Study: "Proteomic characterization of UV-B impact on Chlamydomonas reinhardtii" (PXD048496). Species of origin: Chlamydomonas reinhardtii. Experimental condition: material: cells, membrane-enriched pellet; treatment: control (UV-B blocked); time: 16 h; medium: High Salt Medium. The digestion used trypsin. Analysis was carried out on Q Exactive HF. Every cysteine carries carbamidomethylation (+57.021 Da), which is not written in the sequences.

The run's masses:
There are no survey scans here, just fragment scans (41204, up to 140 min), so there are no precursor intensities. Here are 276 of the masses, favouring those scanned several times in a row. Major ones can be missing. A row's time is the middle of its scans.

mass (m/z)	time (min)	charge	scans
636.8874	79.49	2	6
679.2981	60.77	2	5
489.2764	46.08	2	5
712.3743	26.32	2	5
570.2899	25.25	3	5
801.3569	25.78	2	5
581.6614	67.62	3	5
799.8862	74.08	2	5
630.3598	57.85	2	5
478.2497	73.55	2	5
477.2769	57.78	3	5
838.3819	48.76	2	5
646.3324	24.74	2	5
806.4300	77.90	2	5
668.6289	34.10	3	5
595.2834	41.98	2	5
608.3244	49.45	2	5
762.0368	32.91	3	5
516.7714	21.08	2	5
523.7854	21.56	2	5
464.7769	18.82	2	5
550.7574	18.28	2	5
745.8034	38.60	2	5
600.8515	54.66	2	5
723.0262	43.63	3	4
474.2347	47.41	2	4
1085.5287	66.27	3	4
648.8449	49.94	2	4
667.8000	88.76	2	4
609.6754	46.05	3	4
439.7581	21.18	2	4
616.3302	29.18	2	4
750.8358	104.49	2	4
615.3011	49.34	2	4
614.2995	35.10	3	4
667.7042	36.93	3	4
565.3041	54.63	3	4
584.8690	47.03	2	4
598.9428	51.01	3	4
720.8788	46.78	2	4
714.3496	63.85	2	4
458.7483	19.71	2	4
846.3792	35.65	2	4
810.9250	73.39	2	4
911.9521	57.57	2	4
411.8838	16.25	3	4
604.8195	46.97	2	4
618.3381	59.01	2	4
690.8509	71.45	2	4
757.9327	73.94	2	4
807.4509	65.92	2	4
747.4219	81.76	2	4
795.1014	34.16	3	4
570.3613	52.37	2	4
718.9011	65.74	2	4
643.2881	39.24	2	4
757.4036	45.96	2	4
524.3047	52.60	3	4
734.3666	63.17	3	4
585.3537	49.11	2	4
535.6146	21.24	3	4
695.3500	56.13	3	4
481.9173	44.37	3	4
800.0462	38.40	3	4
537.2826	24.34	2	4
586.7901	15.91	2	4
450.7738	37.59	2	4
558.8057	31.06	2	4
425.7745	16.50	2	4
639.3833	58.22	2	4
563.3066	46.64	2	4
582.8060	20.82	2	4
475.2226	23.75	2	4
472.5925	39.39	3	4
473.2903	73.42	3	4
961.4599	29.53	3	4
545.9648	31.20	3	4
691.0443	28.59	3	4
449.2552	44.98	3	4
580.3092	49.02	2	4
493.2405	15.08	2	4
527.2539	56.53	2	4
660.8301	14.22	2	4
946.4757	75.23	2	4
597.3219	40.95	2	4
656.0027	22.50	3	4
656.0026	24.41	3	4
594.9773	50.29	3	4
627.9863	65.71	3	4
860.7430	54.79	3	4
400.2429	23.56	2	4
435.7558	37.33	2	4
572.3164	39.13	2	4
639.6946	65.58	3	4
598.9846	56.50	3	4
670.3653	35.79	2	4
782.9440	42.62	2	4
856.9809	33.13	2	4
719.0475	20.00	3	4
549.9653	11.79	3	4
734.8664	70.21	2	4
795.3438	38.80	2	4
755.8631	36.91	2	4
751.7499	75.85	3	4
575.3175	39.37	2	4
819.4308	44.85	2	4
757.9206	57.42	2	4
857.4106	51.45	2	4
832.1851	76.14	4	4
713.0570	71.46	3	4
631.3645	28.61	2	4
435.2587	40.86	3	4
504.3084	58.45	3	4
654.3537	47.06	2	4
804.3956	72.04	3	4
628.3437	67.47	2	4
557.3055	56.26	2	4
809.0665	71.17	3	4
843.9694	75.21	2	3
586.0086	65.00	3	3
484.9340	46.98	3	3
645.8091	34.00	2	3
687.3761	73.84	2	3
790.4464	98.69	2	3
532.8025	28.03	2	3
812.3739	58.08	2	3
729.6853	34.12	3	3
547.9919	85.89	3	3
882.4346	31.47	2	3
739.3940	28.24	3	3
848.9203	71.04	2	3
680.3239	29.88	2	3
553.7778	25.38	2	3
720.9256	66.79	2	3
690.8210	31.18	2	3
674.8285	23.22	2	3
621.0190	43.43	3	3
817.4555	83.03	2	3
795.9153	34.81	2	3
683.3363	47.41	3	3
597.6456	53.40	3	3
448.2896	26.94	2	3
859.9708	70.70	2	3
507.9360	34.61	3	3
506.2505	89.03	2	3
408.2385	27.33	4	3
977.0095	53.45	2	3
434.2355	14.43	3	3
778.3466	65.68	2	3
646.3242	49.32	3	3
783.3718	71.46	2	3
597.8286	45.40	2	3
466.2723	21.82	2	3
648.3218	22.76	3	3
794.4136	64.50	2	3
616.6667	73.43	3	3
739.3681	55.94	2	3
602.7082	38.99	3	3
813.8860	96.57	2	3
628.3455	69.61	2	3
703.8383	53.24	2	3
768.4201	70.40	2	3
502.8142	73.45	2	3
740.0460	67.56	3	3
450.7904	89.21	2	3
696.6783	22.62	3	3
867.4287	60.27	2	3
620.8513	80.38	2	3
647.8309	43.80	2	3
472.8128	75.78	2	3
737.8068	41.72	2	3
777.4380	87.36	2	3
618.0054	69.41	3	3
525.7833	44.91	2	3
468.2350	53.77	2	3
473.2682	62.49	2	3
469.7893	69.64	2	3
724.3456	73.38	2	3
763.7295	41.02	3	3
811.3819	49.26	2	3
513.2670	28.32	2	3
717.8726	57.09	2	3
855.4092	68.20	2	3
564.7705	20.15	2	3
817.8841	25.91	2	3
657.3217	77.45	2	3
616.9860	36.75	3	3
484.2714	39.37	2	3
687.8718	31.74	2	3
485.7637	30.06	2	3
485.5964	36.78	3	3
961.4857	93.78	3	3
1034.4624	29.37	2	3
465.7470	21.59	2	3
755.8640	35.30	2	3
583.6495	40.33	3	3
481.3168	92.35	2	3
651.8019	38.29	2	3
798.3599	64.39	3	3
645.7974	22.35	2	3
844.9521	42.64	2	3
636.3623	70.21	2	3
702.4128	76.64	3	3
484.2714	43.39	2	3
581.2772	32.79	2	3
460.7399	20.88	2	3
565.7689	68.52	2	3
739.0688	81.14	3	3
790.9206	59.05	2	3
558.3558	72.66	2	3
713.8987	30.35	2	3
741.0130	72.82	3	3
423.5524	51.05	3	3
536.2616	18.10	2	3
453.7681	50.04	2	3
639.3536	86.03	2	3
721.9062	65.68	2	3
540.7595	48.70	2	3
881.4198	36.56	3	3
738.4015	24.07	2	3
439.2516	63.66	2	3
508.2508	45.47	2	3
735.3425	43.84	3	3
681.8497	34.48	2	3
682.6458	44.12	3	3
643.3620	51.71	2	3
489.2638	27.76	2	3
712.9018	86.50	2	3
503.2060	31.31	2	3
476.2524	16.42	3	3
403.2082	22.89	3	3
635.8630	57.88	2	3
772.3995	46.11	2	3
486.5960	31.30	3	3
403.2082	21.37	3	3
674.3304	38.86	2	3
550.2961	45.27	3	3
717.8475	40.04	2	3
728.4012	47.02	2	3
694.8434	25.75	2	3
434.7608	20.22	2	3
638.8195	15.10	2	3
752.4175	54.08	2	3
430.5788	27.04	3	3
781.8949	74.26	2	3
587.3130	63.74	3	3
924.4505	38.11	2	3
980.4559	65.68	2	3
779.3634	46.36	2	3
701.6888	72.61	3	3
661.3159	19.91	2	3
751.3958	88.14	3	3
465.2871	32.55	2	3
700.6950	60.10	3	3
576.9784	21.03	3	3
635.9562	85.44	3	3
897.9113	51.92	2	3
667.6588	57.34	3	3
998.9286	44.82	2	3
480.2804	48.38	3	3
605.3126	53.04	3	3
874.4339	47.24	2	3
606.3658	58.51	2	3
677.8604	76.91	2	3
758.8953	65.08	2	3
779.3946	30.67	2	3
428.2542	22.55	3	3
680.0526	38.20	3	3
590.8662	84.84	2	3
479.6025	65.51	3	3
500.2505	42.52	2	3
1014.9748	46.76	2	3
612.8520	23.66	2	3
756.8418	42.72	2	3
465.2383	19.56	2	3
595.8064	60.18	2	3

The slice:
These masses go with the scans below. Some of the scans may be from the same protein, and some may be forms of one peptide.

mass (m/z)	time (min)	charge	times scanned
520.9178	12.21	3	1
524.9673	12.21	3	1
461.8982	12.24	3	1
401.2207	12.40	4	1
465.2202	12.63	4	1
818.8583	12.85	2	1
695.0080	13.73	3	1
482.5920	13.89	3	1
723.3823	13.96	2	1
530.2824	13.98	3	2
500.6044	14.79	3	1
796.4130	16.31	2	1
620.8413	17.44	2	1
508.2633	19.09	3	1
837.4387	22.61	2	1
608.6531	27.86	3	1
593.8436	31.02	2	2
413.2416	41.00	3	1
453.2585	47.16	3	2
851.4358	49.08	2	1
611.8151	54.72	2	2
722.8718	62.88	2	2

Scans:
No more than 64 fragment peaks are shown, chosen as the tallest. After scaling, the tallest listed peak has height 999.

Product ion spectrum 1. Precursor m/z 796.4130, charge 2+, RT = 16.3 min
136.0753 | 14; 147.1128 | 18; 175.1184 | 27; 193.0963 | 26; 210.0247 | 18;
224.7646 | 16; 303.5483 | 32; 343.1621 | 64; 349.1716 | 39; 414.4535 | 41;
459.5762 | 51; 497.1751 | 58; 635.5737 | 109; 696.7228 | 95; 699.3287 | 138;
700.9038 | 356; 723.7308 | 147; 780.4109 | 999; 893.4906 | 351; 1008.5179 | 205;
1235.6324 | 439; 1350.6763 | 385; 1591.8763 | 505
Peak labels:
* 175.1184 = y1
* 343.1621 = int(LDGG)
* 699.3287 = b8
* 780.4109 = y6
* 893.4906 = y7
* 1008.5179 = y8
* 1235.6324 = y11
* 1350.6763 = y12
Likeliest peptide: GALDGGLDIPHNEKR, fairly confident, 90%

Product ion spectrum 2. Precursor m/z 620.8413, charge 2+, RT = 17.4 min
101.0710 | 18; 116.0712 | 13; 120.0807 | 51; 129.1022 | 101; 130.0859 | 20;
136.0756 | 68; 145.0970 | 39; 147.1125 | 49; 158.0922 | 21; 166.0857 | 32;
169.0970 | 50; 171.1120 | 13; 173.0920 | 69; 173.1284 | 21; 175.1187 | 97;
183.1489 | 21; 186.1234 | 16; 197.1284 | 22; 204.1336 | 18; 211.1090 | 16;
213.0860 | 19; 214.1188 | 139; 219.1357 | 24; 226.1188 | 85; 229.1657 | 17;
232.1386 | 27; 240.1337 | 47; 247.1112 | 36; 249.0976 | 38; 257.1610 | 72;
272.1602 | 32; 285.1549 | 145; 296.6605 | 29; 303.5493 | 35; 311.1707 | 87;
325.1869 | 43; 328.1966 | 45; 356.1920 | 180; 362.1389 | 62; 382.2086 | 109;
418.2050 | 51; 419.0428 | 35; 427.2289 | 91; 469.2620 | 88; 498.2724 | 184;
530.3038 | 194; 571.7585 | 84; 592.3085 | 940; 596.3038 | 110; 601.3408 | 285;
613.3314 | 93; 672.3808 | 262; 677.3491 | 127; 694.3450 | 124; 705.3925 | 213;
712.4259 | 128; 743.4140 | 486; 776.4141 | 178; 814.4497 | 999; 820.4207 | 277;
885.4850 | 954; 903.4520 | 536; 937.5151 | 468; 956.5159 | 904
Peak labels:
* 158.0922 = y1-NH3
* 171.1120 = int(GL)
* 175.1187 = y1
* 186.1234 = a3
* 214.1188 = b3
* 232.1386 = y2
* 257.1610 = a4
* 285.1549 = b4
* 328.1966 = a5
* 356.1920 = b5
* 427.2289 = b6
* 530.3038 = y6
* 601.3408 = y7
* 672.3808 = y8
* 743.4140 = y9
* 814.4497 = y10
* 885.4850 = y11
* 956.5159 = y12
Likeliest peptide: AAAAAAAAAAGGLAGR, confident, 99%
Another precursor seems to contribute: TAVM[Oxidation]DIPYGGAK/2 at m/z 619.81, with y1 147.1125, b2 173.0920, b3 272.1602, y6 592.3085, y7 705.3925, y8 820.4207

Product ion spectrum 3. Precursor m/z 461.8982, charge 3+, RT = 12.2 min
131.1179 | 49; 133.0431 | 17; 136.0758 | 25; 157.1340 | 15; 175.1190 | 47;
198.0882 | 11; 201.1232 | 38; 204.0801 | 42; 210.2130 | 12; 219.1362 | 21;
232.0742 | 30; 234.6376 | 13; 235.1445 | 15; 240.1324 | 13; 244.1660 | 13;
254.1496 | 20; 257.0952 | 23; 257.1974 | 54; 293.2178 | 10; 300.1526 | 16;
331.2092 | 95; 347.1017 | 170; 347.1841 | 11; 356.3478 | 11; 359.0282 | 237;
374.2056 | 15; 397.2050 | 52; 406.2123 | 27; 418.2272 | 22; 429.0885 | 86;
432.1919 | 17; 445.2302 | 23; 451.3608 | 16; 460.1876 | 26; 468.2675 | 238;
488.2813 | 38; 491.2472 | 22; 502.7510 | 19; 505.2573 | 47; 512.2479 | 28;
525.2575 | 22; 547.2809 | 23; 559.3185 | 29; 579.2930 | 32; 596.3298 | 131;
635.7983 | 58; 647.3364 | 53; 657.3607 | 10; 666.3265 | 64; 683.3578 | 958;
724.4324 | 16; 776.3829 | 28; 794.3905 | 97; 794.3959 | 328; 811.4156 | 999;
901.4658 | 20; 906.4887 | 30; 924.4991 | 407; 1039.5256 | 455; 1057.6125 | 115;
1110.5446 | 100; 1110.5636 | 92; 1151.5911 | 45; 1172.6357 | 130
Peak labels:
* 133.0431 = immonium C(cam)
* 175.1190 = y1
* 204.0801 = int(CA-CO)
* 232.0742 = int(CA)
* 234.6376 = y4 2+
* 300.1526 = int(ADI)
* 331.2092 = y3
* 347.1017 = int(CAD)
* 397.2050 = y7-H2O 2+
* 406.2123 = y7 2+
* 432.1919 = a4
* 460.1876 = b4
* 468.2675 = y4
* 596.3298 = y5
* 635.7983 = y11 2+
* 666.3265 = y6-NH3
* 683.3578 = y6
* 794.3905 = y7-NH3
* 811.4156 = y7
* 906.4887 = y8-H2O
* 924.4991 = y8
* 1039.5256 = y9
* 1110.5636 = y10
Likeliest peptide: LCADIQSQHGVR, confident, 99%

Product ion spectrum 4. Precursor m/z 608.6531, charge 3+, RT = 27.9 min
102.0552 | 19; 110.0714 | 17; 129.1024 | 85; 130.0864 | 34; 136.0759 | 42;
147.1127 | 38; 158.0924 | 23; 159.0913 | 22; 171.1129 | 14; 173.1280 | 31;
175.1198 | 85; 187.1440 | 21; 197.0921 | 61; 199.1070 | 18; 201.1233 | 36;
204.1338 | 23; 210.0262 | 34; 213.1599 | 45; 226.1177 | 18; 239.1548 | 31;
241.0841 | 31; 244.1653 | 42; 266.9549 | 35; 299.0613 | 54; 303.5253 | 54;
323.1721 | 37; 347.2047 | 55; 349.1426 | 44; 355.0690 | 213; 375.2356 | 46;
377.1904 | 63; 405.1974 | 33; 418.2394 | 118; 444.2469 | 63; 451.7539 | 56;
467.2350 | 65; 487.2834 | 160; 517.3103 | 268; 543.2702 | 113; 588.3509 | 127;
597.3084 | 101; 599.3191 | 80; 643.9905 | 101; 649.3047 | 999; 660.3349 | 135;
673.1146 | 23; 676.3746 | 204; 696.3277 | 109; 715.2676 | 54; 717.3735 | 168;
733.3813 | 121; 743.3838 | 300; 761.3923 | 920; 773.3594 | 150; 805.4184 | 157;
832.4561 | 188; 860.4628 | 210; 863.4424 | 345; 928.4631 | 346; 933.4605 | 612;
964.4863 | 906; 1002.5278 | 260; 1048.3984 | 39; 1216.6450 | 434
Peak labels:
* 136.0759 = immonium Y
* 158.0924 = y1-NH3
* 173.1280 = int(TV-CO)
* 175.1198 = y1
* 201.1233 = int(TV)
* 375.2356 = y3
* 377.1904 = b3
* 649.3047 = y5
* 660.3349 = b6
* 743.3838 = b7-H2O
* 761.3923 = b7
* 860.4628 = b8
* 863.4424 = y7
* 964.4863 = y8
Likeliest peptide: GRYPVSTVTTICNISR, confident, 99%

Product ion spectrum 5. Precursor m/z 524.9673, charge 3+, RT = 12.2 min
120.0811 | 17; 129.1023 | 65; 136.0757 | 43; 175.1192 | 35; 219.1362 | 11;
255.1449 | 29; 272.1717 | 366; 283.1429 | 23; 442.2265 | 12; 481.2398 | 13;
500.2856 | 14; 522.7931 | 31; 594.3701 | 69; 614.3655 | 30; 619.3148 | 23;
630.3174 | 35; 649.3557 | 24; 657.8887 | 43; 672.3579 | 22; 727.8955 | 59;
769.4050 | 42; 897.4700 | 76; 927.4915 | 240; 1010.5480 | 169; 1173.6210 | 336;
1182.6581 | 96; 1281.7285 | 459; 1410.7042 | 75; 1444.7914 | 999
Peak labels:
* 136.0757 = immonium Y
* 175.1192 = y1
* 255.1449 = y2-NH3
* 272.1717 = y2
* 500.2856 = y4
* 927.4915 = y9
* 1182.6581 = y11
* 1281.7285 = y12
* 1444.7914 = y13
Likeliest peptide: KYVVRPSSGVVEPR, confident, 99%

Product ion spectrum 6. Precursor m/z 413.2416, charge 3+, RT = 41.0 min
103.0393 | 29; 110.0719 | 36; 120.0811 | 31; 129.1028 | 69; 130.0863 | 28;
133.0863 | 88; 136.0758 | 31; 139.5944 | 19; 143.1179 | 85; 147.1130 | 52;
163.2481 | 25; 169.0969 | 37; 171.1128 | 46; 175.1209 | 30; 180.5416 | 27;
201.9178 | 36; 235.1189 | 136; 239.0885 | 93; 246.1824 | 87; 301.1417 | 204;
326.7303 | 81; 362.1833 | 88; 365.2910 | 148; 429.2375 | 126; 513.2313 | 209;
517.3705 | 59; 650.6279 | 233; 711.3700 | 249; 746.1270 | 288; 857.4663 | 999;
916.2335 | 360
Peak labels:
* 110.0719 = immonium H
* 120.0811 = immonium F
* 129.1028 = y1-H2O
* 130.0863 = y1-NH3
* 143.1179 = a2
* 147.1130 = y1
* 171.1128 = b2
* 246.1824 = y2
* 429.2375 = y7 2+
* 513.2313 = int(PHMF)
* 857.4663 = y7
Likeliest peptide: VAPLPHMFVVK, fairly confident, 90%

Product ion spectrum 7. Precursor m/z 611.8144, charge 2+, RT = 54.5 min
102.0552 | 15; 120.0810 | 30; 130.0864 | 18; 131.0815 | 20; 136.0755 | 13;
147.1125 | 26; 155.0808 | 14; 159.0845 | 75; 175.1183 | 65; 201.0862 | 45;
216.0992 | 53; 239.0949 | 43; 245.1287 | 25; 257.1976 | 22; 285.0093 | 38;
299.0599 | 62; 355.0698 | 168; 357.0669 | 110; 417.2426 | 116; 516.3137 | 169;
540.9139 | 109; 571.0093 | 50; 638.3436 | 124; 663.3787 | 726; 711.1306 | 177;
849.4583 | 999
Peak labels:
* 102.0552 = immonium E
* 120.0810 = immonium F
* 131.0815 = a2
* 175.1183 = y1
* 216.0992 = int(SQ)
* 417.2426 = y3
* 516.3137 = y4
* 663.3787 = y5
* 849.4583 = y6
Likeliest peptide: GTSQWFVLER, confident, 99%

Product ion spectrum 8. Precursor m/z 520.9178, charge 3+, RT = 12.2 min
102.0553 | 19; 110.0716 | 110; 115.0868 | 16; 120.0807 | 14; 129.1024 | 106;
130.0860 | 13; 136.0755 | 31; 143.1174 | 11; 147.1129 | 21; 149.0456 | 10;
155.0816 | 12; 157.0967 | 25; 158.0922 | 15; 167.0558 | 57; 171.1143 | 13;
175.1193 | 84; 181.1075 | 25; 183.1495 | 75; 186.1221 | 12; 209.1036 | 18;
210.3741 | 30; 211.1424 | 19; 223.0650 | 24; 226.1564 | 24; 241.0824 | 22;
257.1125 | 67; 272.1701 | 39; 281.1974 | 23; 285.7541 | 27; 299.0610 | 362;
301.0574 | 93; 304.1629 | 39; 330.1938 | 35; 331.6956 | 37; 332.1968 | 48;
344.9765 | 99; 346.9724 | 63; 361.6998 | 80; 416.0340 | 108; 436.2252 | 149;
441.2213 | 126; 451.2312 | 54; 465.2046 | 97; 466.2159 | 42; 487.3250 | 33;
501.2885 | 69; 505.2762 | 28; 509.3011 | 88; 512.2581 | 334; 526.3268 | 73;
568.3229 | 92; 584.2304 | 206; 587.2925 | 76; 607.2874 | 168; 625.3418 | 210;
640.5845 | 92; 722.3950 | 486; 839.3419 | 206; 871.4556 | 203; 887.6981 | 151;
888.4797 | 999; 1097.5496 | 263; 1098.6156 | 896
Peak labels:
* 102.0553 = immonium E
* 110.0716 = immonium H
* 157.0967 = a2
* 158.0922 = y1-NH3
* 175.1193 = y1
* 304.1629 = y2
* 361.6998 = y6 2+
* 441.2213 = y3
* 451.2312 = int(IAHE)
* 512.2581 = y4
* 584.2304 = int(PQDGAD)
* 625.3418 = y5
* 722.3950 = y6
Likeliest peptide: SPAPQDGADPIAHER, fairly confident, 90%

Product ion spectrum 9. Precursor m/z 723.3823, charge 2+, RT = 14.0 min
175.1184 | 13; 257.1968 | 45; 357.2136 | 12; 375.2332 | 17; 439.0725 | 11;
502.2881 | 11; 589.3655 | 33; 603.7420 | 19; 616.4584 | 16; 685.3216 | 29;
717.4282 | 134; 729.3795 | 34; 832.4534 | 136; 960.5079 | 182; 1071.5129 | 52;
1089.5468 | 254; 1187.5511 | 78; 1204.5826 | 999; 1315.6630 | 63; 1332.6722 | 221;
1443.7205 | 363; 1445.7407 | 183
Peak labels:
* 175.1184 = y1
* 357.2136 = b3
* 375.2332 = y3
* 589.3655 = y5
* 717.4282 = y6
* 832.4534 = y7
* 960.5079 = y8
* 1071.5129 = b9
* 1089.5468 = y9
* 1187.5511 = y10-NH3
* 1204.5826 = y10
* 1315.6630 = y11-NH3
* 1332.6722 = y11
Likeliest peptide: IKDEQDQTLSLR, confident, 99%

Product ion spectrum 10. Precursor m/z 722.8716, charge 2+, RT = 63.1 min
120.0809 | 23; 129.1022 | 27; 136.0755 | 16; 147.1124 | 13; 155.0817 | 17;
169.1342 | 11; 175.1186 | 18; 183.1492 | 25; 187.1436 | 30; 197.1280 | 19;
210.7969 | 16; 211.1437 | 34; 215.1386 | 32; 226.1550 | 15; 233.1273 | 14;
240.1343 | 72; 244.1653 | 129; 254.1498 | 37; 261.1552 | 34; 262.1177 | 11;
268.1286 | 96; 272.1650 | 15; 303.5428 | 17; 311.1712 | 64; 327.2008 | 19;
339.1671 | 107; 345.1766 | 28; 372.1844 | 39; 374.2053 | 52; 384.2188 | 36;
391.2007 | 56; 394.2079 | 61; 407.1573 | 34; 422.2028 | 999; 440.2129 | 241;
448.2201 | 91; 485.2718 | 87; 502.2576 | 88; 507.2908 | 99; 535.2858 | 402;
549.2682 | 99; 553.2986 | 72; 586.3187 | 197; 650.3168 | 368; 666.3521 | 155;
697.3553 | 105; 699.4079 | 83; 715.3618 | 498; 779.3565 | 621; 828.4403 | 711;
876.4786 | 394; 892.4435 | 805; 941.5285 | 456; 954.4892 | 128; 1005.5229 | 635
Peak labels:
* 129.1022 = y1-H2O
* 147.1124 = y1
* 187.1436 = int(TL-CO)
* 197.1280 = int(TL-H2O)
* 215.1386 = int(TL)
* 226.1550 = y2-H2O
* 240.1343 = a3
* 244.1653 = y2
* 268.1286 = b3
* 311.1712 = a4
* 327.2008 = y3-CH4SO
* 339.1671 = b4
* 391.2007 = y3
* 407.1573 = int(TTGM[Oxidation])
* 422.2028 = b5-H2O
* 440.2129 = b5
* 448.2201 = y4
* 485.2718 = y5-CH4SO
* 535.2858 = b6-H2O
* 549.2682 = y5
* 553.2986 = b6
* 586.3187 = y6-CH4SO
* 650.3168 = y6
* 715.3618 = y7-CH4SO
* 779.3565 = y7
* 828.4403 = y8-CH4SO
* 892.4435 = y8
* 941.5285 = y9-CH4SO
* 1005.5229 = y9
Likeliest peptide: [Gln->pyro-Glu]-QGVATLLETTGM[Oxidation]PK, confident, 99%

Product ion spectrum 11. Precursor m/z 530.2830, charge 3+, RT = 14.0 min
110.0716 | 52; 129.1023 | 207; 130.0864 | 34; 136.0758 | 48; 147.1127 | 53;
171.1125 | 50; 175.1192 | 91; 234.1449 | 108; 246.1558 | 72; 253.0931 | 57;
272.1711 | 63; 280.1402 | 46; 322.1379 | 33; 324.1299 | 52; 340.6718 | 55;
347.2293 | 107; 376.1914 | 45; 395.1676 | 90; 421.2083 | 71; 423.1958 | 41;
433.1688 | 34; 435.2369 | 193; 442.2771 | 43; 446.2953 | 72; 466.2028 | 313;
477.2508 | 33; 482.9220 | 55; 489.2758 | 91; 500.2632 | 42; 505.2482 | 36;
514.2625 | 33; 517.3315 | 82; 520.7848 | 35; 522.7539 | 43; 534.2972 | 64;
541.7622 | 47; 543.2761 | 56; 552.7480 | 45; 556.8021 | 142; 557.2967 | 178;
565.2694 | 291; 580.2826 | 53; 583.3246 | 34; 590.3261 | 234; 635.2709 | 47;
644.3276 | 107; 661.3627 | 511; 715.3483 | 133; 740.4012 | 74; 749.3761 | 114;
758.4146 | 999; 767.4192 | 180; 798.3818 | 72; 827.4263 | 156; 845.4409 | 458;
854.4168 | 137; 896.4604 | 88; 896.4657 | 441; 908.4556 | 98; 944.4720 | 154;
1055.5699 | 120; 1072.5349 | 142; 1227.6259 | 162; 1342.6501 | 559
Peak labels:
* 110.0716 = immonium H
* 129.1023 = y1-H2O
* 130.0864 = y1-NH3
* 136.0758 = immonium Y
* 147.1127 = y1
* 234.1449 = y2
* 280.1402 = b3
* 322.1379 = int(SYA)
* 324.1299 = int(AHD)
* 347.2293 = y3
* 395.1676 = b4
* 421.2083 = int(SYAV)
* 423.1958 = int(HDAV)
* 446.2953 = y4
* 466.2028 = b5
* 482.9220 = y13 3+
* 517.3315 = y5
* 565.2694 = b6
* 767.4192 = y7
* 896.4657 = y8
Likeliest peptide: AAHDAVKESYAVLSK, confident, 99%

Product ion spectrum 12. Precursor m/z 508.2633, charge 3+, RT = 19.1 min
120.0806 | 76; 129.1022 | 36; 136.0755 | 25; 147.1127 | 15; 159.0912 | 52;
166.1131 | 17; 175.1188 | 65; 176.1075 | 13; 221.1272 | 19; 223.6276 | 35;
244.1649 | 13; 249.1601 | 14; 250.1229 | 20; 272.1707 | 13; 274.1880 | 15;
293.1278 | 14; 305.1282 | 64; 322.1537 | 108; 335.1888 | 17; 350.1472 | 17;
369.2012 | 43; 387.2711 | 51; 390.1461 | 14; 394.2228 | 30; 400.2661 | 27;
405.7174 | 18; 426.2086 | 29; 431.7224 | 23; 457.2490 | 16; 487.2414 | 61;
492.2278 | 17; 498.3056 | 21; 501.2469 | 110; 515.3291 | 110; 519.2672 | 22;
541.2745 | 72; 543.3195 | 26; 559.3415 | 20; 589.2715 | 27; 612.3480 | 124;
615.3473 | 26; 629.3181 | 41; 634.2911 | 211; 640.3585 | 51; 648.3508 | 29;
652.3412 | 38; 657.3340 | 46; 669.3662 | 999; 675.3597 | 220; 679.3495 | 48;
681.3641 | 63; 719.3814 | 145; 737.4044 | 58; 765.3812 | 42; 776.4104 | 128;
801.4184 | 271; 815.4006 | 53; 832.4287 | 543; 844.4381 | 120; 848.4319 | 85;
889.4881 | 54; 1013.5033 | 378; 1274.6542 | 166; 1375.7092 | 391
Peak labels:
* 120.0806 = immonium F
* 175.1188 = y1
* 221.1272 = a2
* 274.1880 = y2
* 387.2711 = y3
* 390.1461 = int(TCQ)
* 498.3056 = y4-NH3
* 501.2469 = int(CQIV)
* 515.3291 = y4
* 519.2672 = b4
* 629.3181 = y10-NH3 2+
* 634.2911 = b5
* 675.3597 = y5
* 679.3495 = y11-H2O 2+
* 776.4104 = y6
* 848.4319 = b7
* 889.4881 = y7
* 1274.6542 = y10
* 1375.7092 = y11
Likeliest peptide: FTNRDITCQIVR, confident, 99%

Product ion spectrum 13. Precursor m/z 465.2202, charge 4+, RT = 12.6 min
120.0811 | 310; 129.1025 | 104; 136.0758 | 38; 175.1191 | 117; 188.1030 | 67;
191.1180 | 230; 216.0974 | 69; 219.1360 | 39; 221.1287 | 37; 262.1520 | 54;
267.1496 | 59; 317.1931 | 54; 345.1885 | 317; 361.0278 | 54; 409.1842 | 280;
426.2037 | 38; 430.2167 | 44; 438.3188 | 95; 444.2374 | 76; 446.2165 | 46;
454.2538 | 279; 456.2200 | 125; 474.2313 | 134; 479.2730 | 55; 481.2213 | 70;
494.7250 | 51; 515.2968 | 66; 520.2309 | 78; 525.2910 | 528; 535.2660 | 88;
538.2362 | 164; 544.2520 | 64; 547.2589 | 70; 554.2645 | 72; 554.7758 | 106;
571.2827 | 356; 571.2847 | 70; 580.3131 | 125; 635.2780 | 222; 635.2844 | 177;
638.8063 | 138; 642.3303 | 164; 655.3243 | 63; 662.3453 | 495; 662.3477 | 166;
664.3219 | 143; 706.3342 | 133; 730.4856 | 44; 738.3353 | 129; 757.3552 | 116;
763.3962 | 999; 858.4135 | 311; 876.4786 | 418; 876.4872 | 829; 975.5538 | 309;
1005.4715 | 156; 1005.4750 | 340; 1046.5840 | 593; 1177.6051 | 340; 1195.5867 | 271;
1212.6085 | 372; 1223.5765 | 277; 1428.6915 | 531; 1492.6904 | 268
Peak labels:
* 120.0811 = immonium F
* 175.1191 = y1
* 191.1180 = a2
* 262.1520 = y2
* 345.1885 = y3-CH4SO
* 409.1842 = y3
* 426.2037 = y10 3+
* 474.2313 = y4-CH4SO
* 538.2362 = y4
* 547.2589 = y13 3+
* 571.2847 = y5-CH4SO
* 635.2844 = y5
* 638.8063 = y10 2+
* 738.3353 = y12-NH3 2+
* 1195.5867 = a10
* 1212.6085 = y10-CH4SO
* 1223.5765 = b10
* 1428.6915 = y12-CH4SO
* 1492.6904 = y12
Likeliest peptide: AFFTDKRENNPEM[Oxidation]SR, confident, 99%

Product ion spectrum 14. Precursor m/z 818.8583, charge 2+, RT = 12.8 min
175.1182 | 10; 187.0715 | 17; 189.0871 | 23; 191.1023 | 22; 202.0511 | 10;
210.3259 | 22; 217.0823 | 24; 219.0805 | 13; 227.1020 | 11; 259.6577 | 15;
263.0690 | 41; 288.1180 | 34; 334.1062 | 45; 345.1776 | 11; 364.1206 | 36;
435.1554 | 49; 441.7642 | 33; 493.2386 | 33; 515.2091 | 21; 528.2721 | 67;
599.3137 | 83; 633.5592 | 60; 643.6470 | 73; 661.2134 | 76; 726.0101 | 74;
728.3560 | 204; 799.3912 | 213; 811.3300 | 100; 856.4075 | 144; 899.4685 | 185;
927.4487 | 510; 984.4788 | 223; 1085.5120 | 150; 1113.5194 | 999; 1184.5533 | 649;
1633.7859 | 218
Peak labels:
* 187.0715 = int(GE)
* 189.0871 = int(DT-CO)
* 191.1023 = y2
* 217.0823 = int(DT)
* 219.0805 = int(AM[Oxidation])
* 263.0690 = int(M[Oxidation]D)
* 288.1180 = y3-H2O
* 334.1062 = int(AM[Oxidation]D)
* 435.1554 = y4-H2O
* 528.2721 = b4
* 599.3137 = b5
* 728.3560 = b6
* 799.3912 = b7
* 856.4075 = b8
* 927.4487 = b9
* 984.4788 = b10
* 1113.5194 = b11
* 1184.5533 = b12
Likeliest peptide: ERLEAEAGAGEAM[Oxidation]DTA, confident, 99%

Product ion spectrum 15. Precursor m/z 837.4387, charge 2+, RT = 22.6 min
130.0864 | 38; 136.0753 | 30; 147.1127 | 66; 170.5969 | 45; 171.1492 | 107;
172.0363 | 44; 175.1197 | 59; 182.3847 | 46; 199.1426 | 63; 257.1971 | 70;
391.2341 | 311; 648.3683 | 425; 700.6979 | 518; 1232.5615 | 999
Peak labels:
* 130.0864 = y1-NH3
* 147.1127 = y1
* 171.1492 = a2
* 199.1426 = b2
* 391.2341 = y3
* 648.3683 = y6
Likeliest peptide: VVNTGSM[Oxidation]HALVASPFK, fairly confident, 90%

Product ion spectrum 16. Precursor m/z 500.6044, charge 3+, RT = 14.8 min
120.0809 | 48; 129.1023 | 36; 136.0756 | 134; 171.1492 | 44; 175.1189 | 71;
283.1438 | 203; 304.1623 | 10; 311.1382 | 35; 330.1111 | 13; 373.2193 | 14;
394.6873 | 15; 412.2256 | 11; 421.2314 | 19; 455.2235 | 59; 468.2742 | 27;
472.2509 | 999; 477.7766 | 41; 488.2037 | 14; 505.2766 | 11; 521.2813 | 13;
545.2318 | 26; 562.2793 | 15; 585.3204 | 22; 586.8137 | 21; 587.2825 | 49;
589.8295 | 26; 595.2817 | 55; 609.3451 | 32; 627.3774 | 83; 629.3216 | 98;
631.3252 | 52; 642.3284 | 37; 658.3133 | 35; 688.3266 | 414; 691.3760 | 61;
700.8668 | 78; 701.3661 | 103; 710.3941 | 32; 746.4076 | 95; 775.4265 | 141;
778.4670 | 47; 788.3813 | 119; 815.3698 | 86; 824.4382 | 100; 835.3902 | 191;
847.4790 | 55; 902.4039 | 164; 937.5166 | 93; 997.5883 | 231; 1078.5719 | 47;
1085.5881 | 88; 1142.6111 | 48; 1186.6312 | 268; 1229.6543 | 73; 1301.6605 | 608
Peak labels:
* 171.1492 = a2
* 175.1189 = y1
* 373.2193 = y3
* 412.2256 = y7-H2O 2+
* 421.2314 = y7 2+
* 477.7766 = y8 2+
* 609.3451 = y5-NH3
* 642.3284 = y11-H2O 2+
* 700.8668 = y12 2+
* 701.3661 = y12 2+ iso1
* 710.3941 = y6-NH3
* 824.4382 = y7-NH3
* 937.5166 = y8-NH3
* 1085.5881 = y9
* 1186.6312 = y10
* 1301.6605 = y11
Likeliest peptide: VVDTMINTPRPTR, confident, 99%

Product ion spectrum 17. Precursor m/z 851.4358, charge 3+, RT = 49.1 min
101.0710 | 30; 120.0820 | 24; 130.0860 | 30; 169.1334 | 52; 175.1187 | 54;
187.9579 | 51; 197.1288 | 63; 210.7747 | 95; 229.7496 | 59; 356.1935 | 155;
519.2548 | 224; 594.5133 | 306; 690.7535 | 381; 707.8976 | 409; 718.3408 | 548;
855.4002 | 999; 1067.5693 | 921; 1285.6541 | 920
Peak labels:
* 101.0710 = immonium Q
* 120.0820 = immonium F
* 175.1187 = y1
* 356.1935 = b3
* 519.2548 = b4
* 718.3408 = y7
* 855.4002 = y8
* 1067.5693 = y10
* 1285.6541 = y12
Likeliest peptide: LNQYLQTYDKAFIVHADNVGSR, fairly confident, 90%

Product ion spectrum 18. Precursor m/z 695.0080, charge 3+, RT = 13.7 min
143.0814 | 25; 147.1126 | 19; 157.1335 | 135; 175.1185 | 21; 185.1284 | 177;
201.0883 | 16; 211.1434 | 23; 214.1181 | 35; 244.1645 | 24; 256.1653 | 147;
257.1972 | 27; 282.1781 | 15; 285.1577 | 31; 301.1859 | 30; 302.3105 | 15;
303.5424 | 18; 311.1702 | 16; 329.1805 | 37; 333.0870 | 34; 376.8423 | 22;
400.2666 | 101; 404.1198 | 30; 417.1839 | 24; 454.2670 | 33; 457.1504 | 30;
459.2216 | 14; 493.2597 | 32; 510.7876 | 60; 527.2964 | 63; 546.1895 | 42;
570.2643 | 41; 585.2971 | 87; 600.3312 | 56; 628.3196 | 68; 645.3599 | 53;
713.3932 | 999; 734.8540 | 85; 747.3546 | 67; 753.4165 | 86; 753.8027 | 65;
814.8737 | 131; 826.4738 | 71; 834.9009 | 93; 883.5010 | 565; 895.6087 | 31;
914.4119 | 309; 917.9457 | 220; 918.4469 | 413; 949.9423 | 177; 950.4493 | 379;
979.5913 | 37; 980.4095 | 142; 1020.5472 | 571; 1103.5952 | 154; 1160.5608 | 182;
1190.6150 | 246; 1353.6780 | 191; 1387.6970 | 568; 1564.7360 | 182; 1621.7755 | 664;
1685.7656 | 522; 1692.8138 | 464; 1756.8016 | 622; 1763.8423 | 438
Peak labels:
* 143.0814 = int(AA)
* 147.1126 = y1
* 157.1335 = a2
* 185.1284 = b2
* 211.1434 = int(LP)
* 214.1181 = int(AAA)
* 244.1645 = y2
* 256.1653 = b3
* 333.0870 = int(GCD)
* 400.2666 = y3
* 404.1198 = int(AGCD)
* 510.7876 = y9 2+
* 713.3932 = y6
* 734.8540 = y13 2+
* 814.8737 = y14 2+
* 826.4738 = y7
* 883.5010 = y8
* 914.4119 = y17 2+
* 917.9457 = y18-CH4SO 2+
* 918.4469 = y18-CH4SO 2+ iso1
* 949.9423 = y18 2+
* 950.4493 = y18 2+ iso1
* 1020.5472 = y9
* 1103.5952 = y10-CH4SO
* 1190.6150 = y11-CH4SO
* 1353.6780 = y12
* 1621.7755 = y15-CH4SO
* 1685.7656 = y15
* 1692.8138 = y16-CH4SO
* 1756.8016 = y16
* 1763.8423 = y17-CH4SO
Likeliest peptide: ALAAAGCDVSM[Oxidation]HGLPTDRPK, confident, 99%

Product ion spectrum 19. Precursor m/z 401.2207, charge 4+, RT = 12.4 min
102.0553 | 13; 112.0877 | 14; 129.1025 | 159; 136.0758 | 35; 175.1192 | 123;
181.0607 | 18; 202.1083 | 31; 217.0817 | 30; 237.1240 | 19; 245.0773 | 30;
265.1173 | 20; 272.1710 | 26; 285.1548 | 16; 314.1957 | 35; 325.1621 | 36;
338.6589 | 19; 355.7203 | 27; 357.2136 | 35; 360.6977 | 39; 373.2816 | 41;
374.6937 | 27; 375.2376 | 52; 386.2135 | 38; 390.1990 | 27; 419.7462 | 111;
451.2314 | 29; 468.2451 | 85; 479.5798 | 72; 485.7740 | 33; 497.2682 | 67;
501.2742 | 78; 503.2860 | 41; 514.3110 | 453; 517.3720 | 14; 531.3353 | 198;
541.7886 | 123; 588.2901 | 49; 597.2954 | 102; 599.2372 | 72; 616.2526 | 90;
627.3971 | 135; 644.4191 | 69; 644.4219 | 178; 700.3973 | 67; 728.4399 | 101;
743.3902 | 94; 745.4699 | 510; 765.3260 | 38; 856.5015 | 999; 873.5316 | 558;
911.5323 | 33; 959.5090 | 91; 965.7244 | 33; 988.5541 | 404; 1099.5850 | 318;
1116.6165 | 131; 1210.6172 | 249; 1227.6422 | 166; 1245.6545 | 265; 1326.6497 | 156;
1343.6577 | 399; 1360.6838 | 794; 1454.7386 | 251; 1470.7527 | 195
Compared with scan 9, the neutral mass is about 156.10 Da heavier. Recurring here: scan 9's b3 and y1. Shifted by that mass: that scan's y3 to 531.3353 (y4 here), y5 to 745.4699 (y6 here), y6 to 873.5316 (y7 here), y7 to 988.5541 (y8 here), y8 to 1116.6165 (y9 here).
Peak labels:
* 102.0553 = immonium E
* 112.0877 = immonium R-NH3
* 175.1192 = y1
* 217.0817 = int(DE-CO)
* 245.0773 = int(DE)
* 314.1957 = y2-NH3
* 357.2136 = b3
* 468.2451 = b4-H2O
* 485.7740 = y8-H2O 2+
* 514.3110 = y4-NH3
* 531.3353 = y4
* 627.3971 = y5-NH3
* 644.4191 = y5
* 728.4399 = y6-NH3
* 745.4699 = y6
* 856.5015 = y7-NH3
* 873.5316 = y7
* 988.5541 = y8
* 1099.5850 = y9-NH3
* 1116.6165 = y9
* 1227.6422 = y10-H2O
* 1245.6545 = y10
* 1343.6577 = y11-NH3
* 1360.6838 = y11
Likeliest peptide: IKDEQDQTLSLRR, confident, 99%

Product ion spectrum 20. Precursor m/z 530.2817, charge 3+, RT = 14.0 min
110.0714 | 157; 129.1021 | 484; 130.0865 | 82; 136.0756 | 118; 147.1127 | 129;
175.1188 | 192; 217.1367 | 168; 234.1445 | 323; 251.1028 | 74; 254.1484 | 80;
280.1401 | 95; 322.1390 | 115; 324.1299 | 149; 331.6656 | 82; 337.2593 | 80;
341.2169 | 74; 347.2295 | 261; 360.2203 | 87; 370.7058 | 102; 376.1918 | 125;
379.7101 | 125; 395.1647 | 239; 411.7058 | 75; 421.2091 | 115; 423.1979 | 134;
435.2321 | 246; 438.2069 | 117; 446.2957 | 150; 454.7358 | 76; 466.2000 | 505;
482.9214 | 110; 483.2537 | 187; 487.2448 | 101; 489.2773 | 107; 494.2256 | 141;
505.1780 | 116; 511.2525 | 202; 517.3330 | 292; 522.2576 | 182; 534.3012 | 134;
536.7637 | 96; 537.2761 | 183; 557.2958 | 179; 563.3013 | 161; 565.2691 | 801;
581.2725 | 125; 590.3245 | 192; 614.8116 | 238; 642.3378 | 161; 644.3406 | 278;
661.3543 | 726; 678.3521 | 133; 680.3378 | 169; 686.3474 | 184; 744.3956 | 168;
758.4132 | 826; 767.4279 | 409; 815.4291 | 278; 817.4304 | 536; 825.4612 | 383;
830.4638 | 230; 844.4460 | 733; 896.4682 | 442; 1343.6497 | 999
The same precursor as scan 11 and at about the same time. The peaks in common include that scan's y1, y2, y3, y4, y5, y7, y8 and y13 3+.
Peak labels:
* 110.0714 = immonium H
* 129.1021 = y1-H2O
* 130.0865 = y1-NH3
* 136.0756 = immonium Y
* 147.1127 = y1
* 234.1445 = y2
* 280.1401 = b3
* 322.1390 = int(SYA)
* 324.1299 = int(AHD)
* 347.2295 = y3
* 395.1647 = b4
* 411.7058 = b8 2+
* 421.2091 = int(SYAV)
* 423.1979 = int(HDAV)
* 438.2069 = a5
* 446.2957 = y4
* 466.2000 = b5
* 482.9214 = y13 3+
* 483.2537 = y13 3+ iso1
* 517.3330 = y5
* 536.7637 = b10 2+
* 537.2761 = a6
* 565.2691 = b6
* 678.3521 = b13 2+
* 767.4279 = y7
* 896.4682 = y8
Likeliest peptide: AAHDAVKESYAVLSK, confident, 99%

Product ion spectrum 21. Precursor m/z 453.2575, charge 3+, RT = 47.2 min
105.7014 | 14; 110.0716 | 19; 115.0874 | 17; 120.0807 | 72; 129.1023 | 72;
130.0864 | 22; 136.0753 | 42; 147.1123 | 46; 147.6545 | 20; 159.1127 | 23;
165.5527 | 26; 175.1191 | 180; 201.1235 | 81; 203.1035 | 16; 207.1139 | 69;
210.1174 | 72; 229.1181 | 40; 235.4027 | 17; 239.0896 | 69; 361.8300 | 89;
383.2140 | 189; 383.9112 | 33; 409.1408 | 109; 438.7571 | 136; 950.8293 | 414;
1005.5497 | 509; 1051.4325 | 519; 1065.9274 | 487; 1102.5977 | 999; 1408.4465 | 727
Peak labels:
* 115.0874 = a2
* 120.0807 = immonium F
* 175.1191 = y1
* 438.7571 = y7 2+
* 1005.5497 = y8
* 1102.5977 = y9
Likeliest peptide: AALPELVGRFER, tentative, 55%

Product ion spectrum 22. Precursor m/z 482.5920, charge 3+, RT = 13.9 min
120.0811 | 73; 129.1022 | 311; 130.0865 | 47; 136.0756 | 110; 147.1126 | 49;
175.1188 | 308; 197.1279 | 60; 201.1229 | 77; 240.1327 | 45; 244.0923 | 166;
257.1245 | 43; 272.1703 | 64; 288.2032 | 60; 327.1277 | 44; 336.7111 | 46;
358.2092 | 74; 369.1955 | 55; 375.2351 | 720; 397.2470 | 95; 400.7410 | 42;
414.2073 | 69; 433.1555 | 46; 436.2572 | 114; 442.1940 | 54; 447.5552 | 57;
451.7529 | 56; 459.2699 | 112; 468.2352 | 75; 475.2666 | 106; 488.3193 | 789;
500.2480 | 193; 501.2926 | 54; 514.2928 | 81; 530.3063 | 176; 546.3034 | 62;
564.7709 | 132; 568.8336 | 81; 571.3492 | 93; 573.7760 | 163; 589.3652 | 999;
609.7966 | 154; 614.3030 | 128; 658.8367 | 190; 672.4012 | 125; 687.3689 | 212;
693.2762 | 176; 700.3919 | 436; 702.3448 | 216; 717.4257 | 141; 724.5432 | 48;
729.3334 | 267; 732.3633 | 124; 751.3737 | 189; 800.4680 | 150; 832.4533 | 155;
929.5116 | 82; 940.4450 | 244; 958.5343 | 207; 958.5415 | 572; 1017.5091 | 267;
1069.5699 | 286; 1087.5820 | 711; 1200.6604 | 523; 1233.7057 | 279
The same neutral mass as scan 9, at another charge and at about the same time. Shared peaks include scan 9's y1, y3, y5, y6 and y7.
Peak labels:
* 175.1188 = y1
* 288.2032 = y2
* 358.2092 = y3-NH3
* 375.2351 = y3
* 488.3193 = y4
* 589.3652 = y5
* 700.3919 = y6-NH3
* 717.4257 = y6
* 832.4533 = y7
* 940.4450 = b8-H2O
Likeliest peptide: IKDEQDQTLSLR, confident, 99%

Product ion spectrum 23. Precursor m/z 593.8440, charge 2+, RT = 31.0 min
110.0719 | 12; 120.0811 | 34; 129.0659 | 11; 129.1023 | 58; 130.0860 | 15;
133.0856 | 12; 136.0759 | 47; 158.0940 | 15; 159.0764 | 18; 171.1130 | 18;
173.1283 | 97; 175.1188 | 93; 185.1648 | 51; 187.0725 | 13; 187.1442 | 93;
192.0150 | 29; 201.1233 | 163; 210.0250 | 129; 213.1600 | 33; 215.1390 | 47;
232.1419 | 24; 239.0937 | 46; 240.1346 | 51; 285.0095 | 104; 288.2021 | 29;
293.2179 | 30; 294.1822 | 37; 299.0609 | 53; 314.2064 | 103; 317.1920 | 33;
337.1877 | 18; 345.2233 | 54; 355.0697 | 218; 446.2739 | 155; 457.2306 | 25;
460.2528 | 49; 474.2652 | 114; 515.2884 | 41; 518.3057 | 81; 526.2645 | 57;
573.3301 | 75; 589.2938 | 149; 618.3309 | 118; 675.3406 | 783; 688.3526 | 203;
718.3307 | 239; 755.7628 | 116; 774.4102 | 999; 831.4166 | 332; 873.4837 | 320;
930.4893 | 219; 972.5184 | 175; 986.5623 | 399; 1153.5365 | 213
Peak labels:
* 158.0940 = y1-NH3
* 159.0764 = int(DA-CO)
* 173.1283 = a2
* 175.1188 = y1
* 185.1648 = int(VL-CO)
* 187.0725 = int(DA)
* 201.1233 = b2
* 213.1600 = int(VL)
* 314.2064 = b3
* 446.2739 = y4
* 675.3406 = y7
* 774.4102 = y8
* 873.4837 = y9
* 986.5623 = y10
Likeliest peptide: TVLVVGGDALSR, confident, 99%

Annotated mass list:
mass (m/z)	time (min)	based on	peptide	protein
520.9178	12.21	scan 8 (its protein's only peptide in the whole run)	SPAPQDGADPIAHER	Uncharacterized protein (A0A2K3DNJ9) (rests on one peptide)
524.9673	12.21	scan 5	KYVVRPSSGVVEPR	Uncharacterized protein (A8IWT7)
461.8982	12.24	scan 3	LCADIQSQHGVR	3-oxoacyl-[acyl-carrier-protein] reductase (A8JDL8)
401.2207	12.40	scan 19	IKDEQDQTLSLRR	Succinate dehydrogenase [ubiquinone] iron-sulfur subunit, mitochondrial (A8HX04)
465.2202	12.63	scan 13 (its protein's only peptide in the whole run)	AFFTDKRENNPEM[Oxidation]SR	Uncharacterized protein (A0A2K3DL49) (rests on one peptide)
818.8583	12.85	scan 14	ERLEAEAGAGEAM[Oxidation]DTA	TATA-binding protein interacting (TIP20) domain-containing protein (A0A2K3DXH4)
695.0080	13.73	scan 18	ALAAAGCDVSM[Oxidation]HGLPTDRPK	3-oxoacyl-[acyl-carrier-protein] reductase (A8JDL8)
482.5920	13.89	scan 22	IKDEQDQTLSLR	Succinate dehydrogenase [ubiquinone] iron-sulfur subunit, mitochondrial (A8HX04)
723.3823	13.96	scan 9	IKDEQDQTLSLR	Succinate dehydrogenase [ubiquinone] iron-sulfur subunit, mitochondrial (A8HX04)
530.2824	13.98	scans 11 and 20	AAHDAVKESYAVLSK	Glycerol-3-phosphate acyltransferase, chloroplastic (A0A2K3E3Z9)
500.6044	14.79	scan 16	VVDTMINTPRPTR	Pyruvate kinase (A0A2K3DPM5)
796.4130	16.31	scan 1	GALDGGLDIPHNEKR	Large ribosomal subunit protein uL18 C-terminal eukaryotes domain-containing protein (A8HP55)
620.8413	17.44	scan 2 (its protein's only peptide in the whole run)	AAAAAAAAAAGGLAGR	THO complex subunit 1 (A0A2K3CS86) (rests on one peptide)
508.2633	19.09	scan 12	FTNRDITCQIVR	Large ribosomal subunit protein uL18 C-terminal eukaryotes domain-containing protein (A8HP55)
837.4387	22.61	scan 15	VVNTGSM[Oxidation]HALVASPFK	3-oxoacyl-[acyl-carrier-protein] reductase (A8JDL8)
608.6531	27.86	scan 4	GRYPVSTVTTICNISR	Pyruvate kinase (A0A2K3DPM5)
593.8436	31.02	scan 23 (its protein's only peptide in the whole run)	TVLVVGGDALSR	beta-ketoacyl-[acyl-carrier-protein] synthase III (A0A2K3DTB8) (rests on one peptide)
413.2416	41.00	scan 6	VAPLPHMFVVK	Succinate dehydrogenase [ubiquinone] iron-sulfur subunit, mitochondrial (A8HX04)
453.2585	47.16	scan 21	AALPELVGRFER (uncertain)	TATA-binding protein interacting (TIP20) domain-containing protein (A0A2K3DXH4), if the peptide is right
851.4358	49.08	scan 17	LNQYLQTYDKAFIVHADNVGSR	60S acidic ribosomal protein P0 (A8J5Z0)
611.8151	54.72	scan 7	GTSQWFVLER	Uncharacterized protein (A8J7S1)
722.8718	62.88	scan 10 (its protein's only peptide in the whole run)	[Gln->pyro-Glu]-QGVATLLETTGM[Oxidation]PK	Uncharacterized protein (A8ICT4) (rests on one peptide)

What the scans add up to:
- Scans 1 and 12: 2 peptides of Large ribosomal subunit protein uL18 C-terminal eukaryotes domain-containing protein (CHLRE_14g621450v5, A8HP55). These scans cover residues 55-66 and 165-179 of its 293 residues.
- Scans 3, 15 and 18: 3 peptides of 3-oxoacyl-[acyl-carrier-protein] reductase (CHLRE_12g495850v5, A8JDL8). These scans cover residues 28-47, 51-62 and 143-158 of its 266 residues.
- Scans 4 and 16: 2 peptides of Pyruvate kinase (CHLRE_06g280950v5, A0A2K3DPM5). These scans cover residues 329-341 and 367-382 of its 732 residues.
- Scans 6, 9, 19 and 22: 3 peptides of Succinate dehydrogenase [ubiquinone] iron-sulfur subunit, mitochondrial (CHLRE_06g264200v5, A8HX04). These scans cover residues 96-108 and 144-154 of its 291 residues.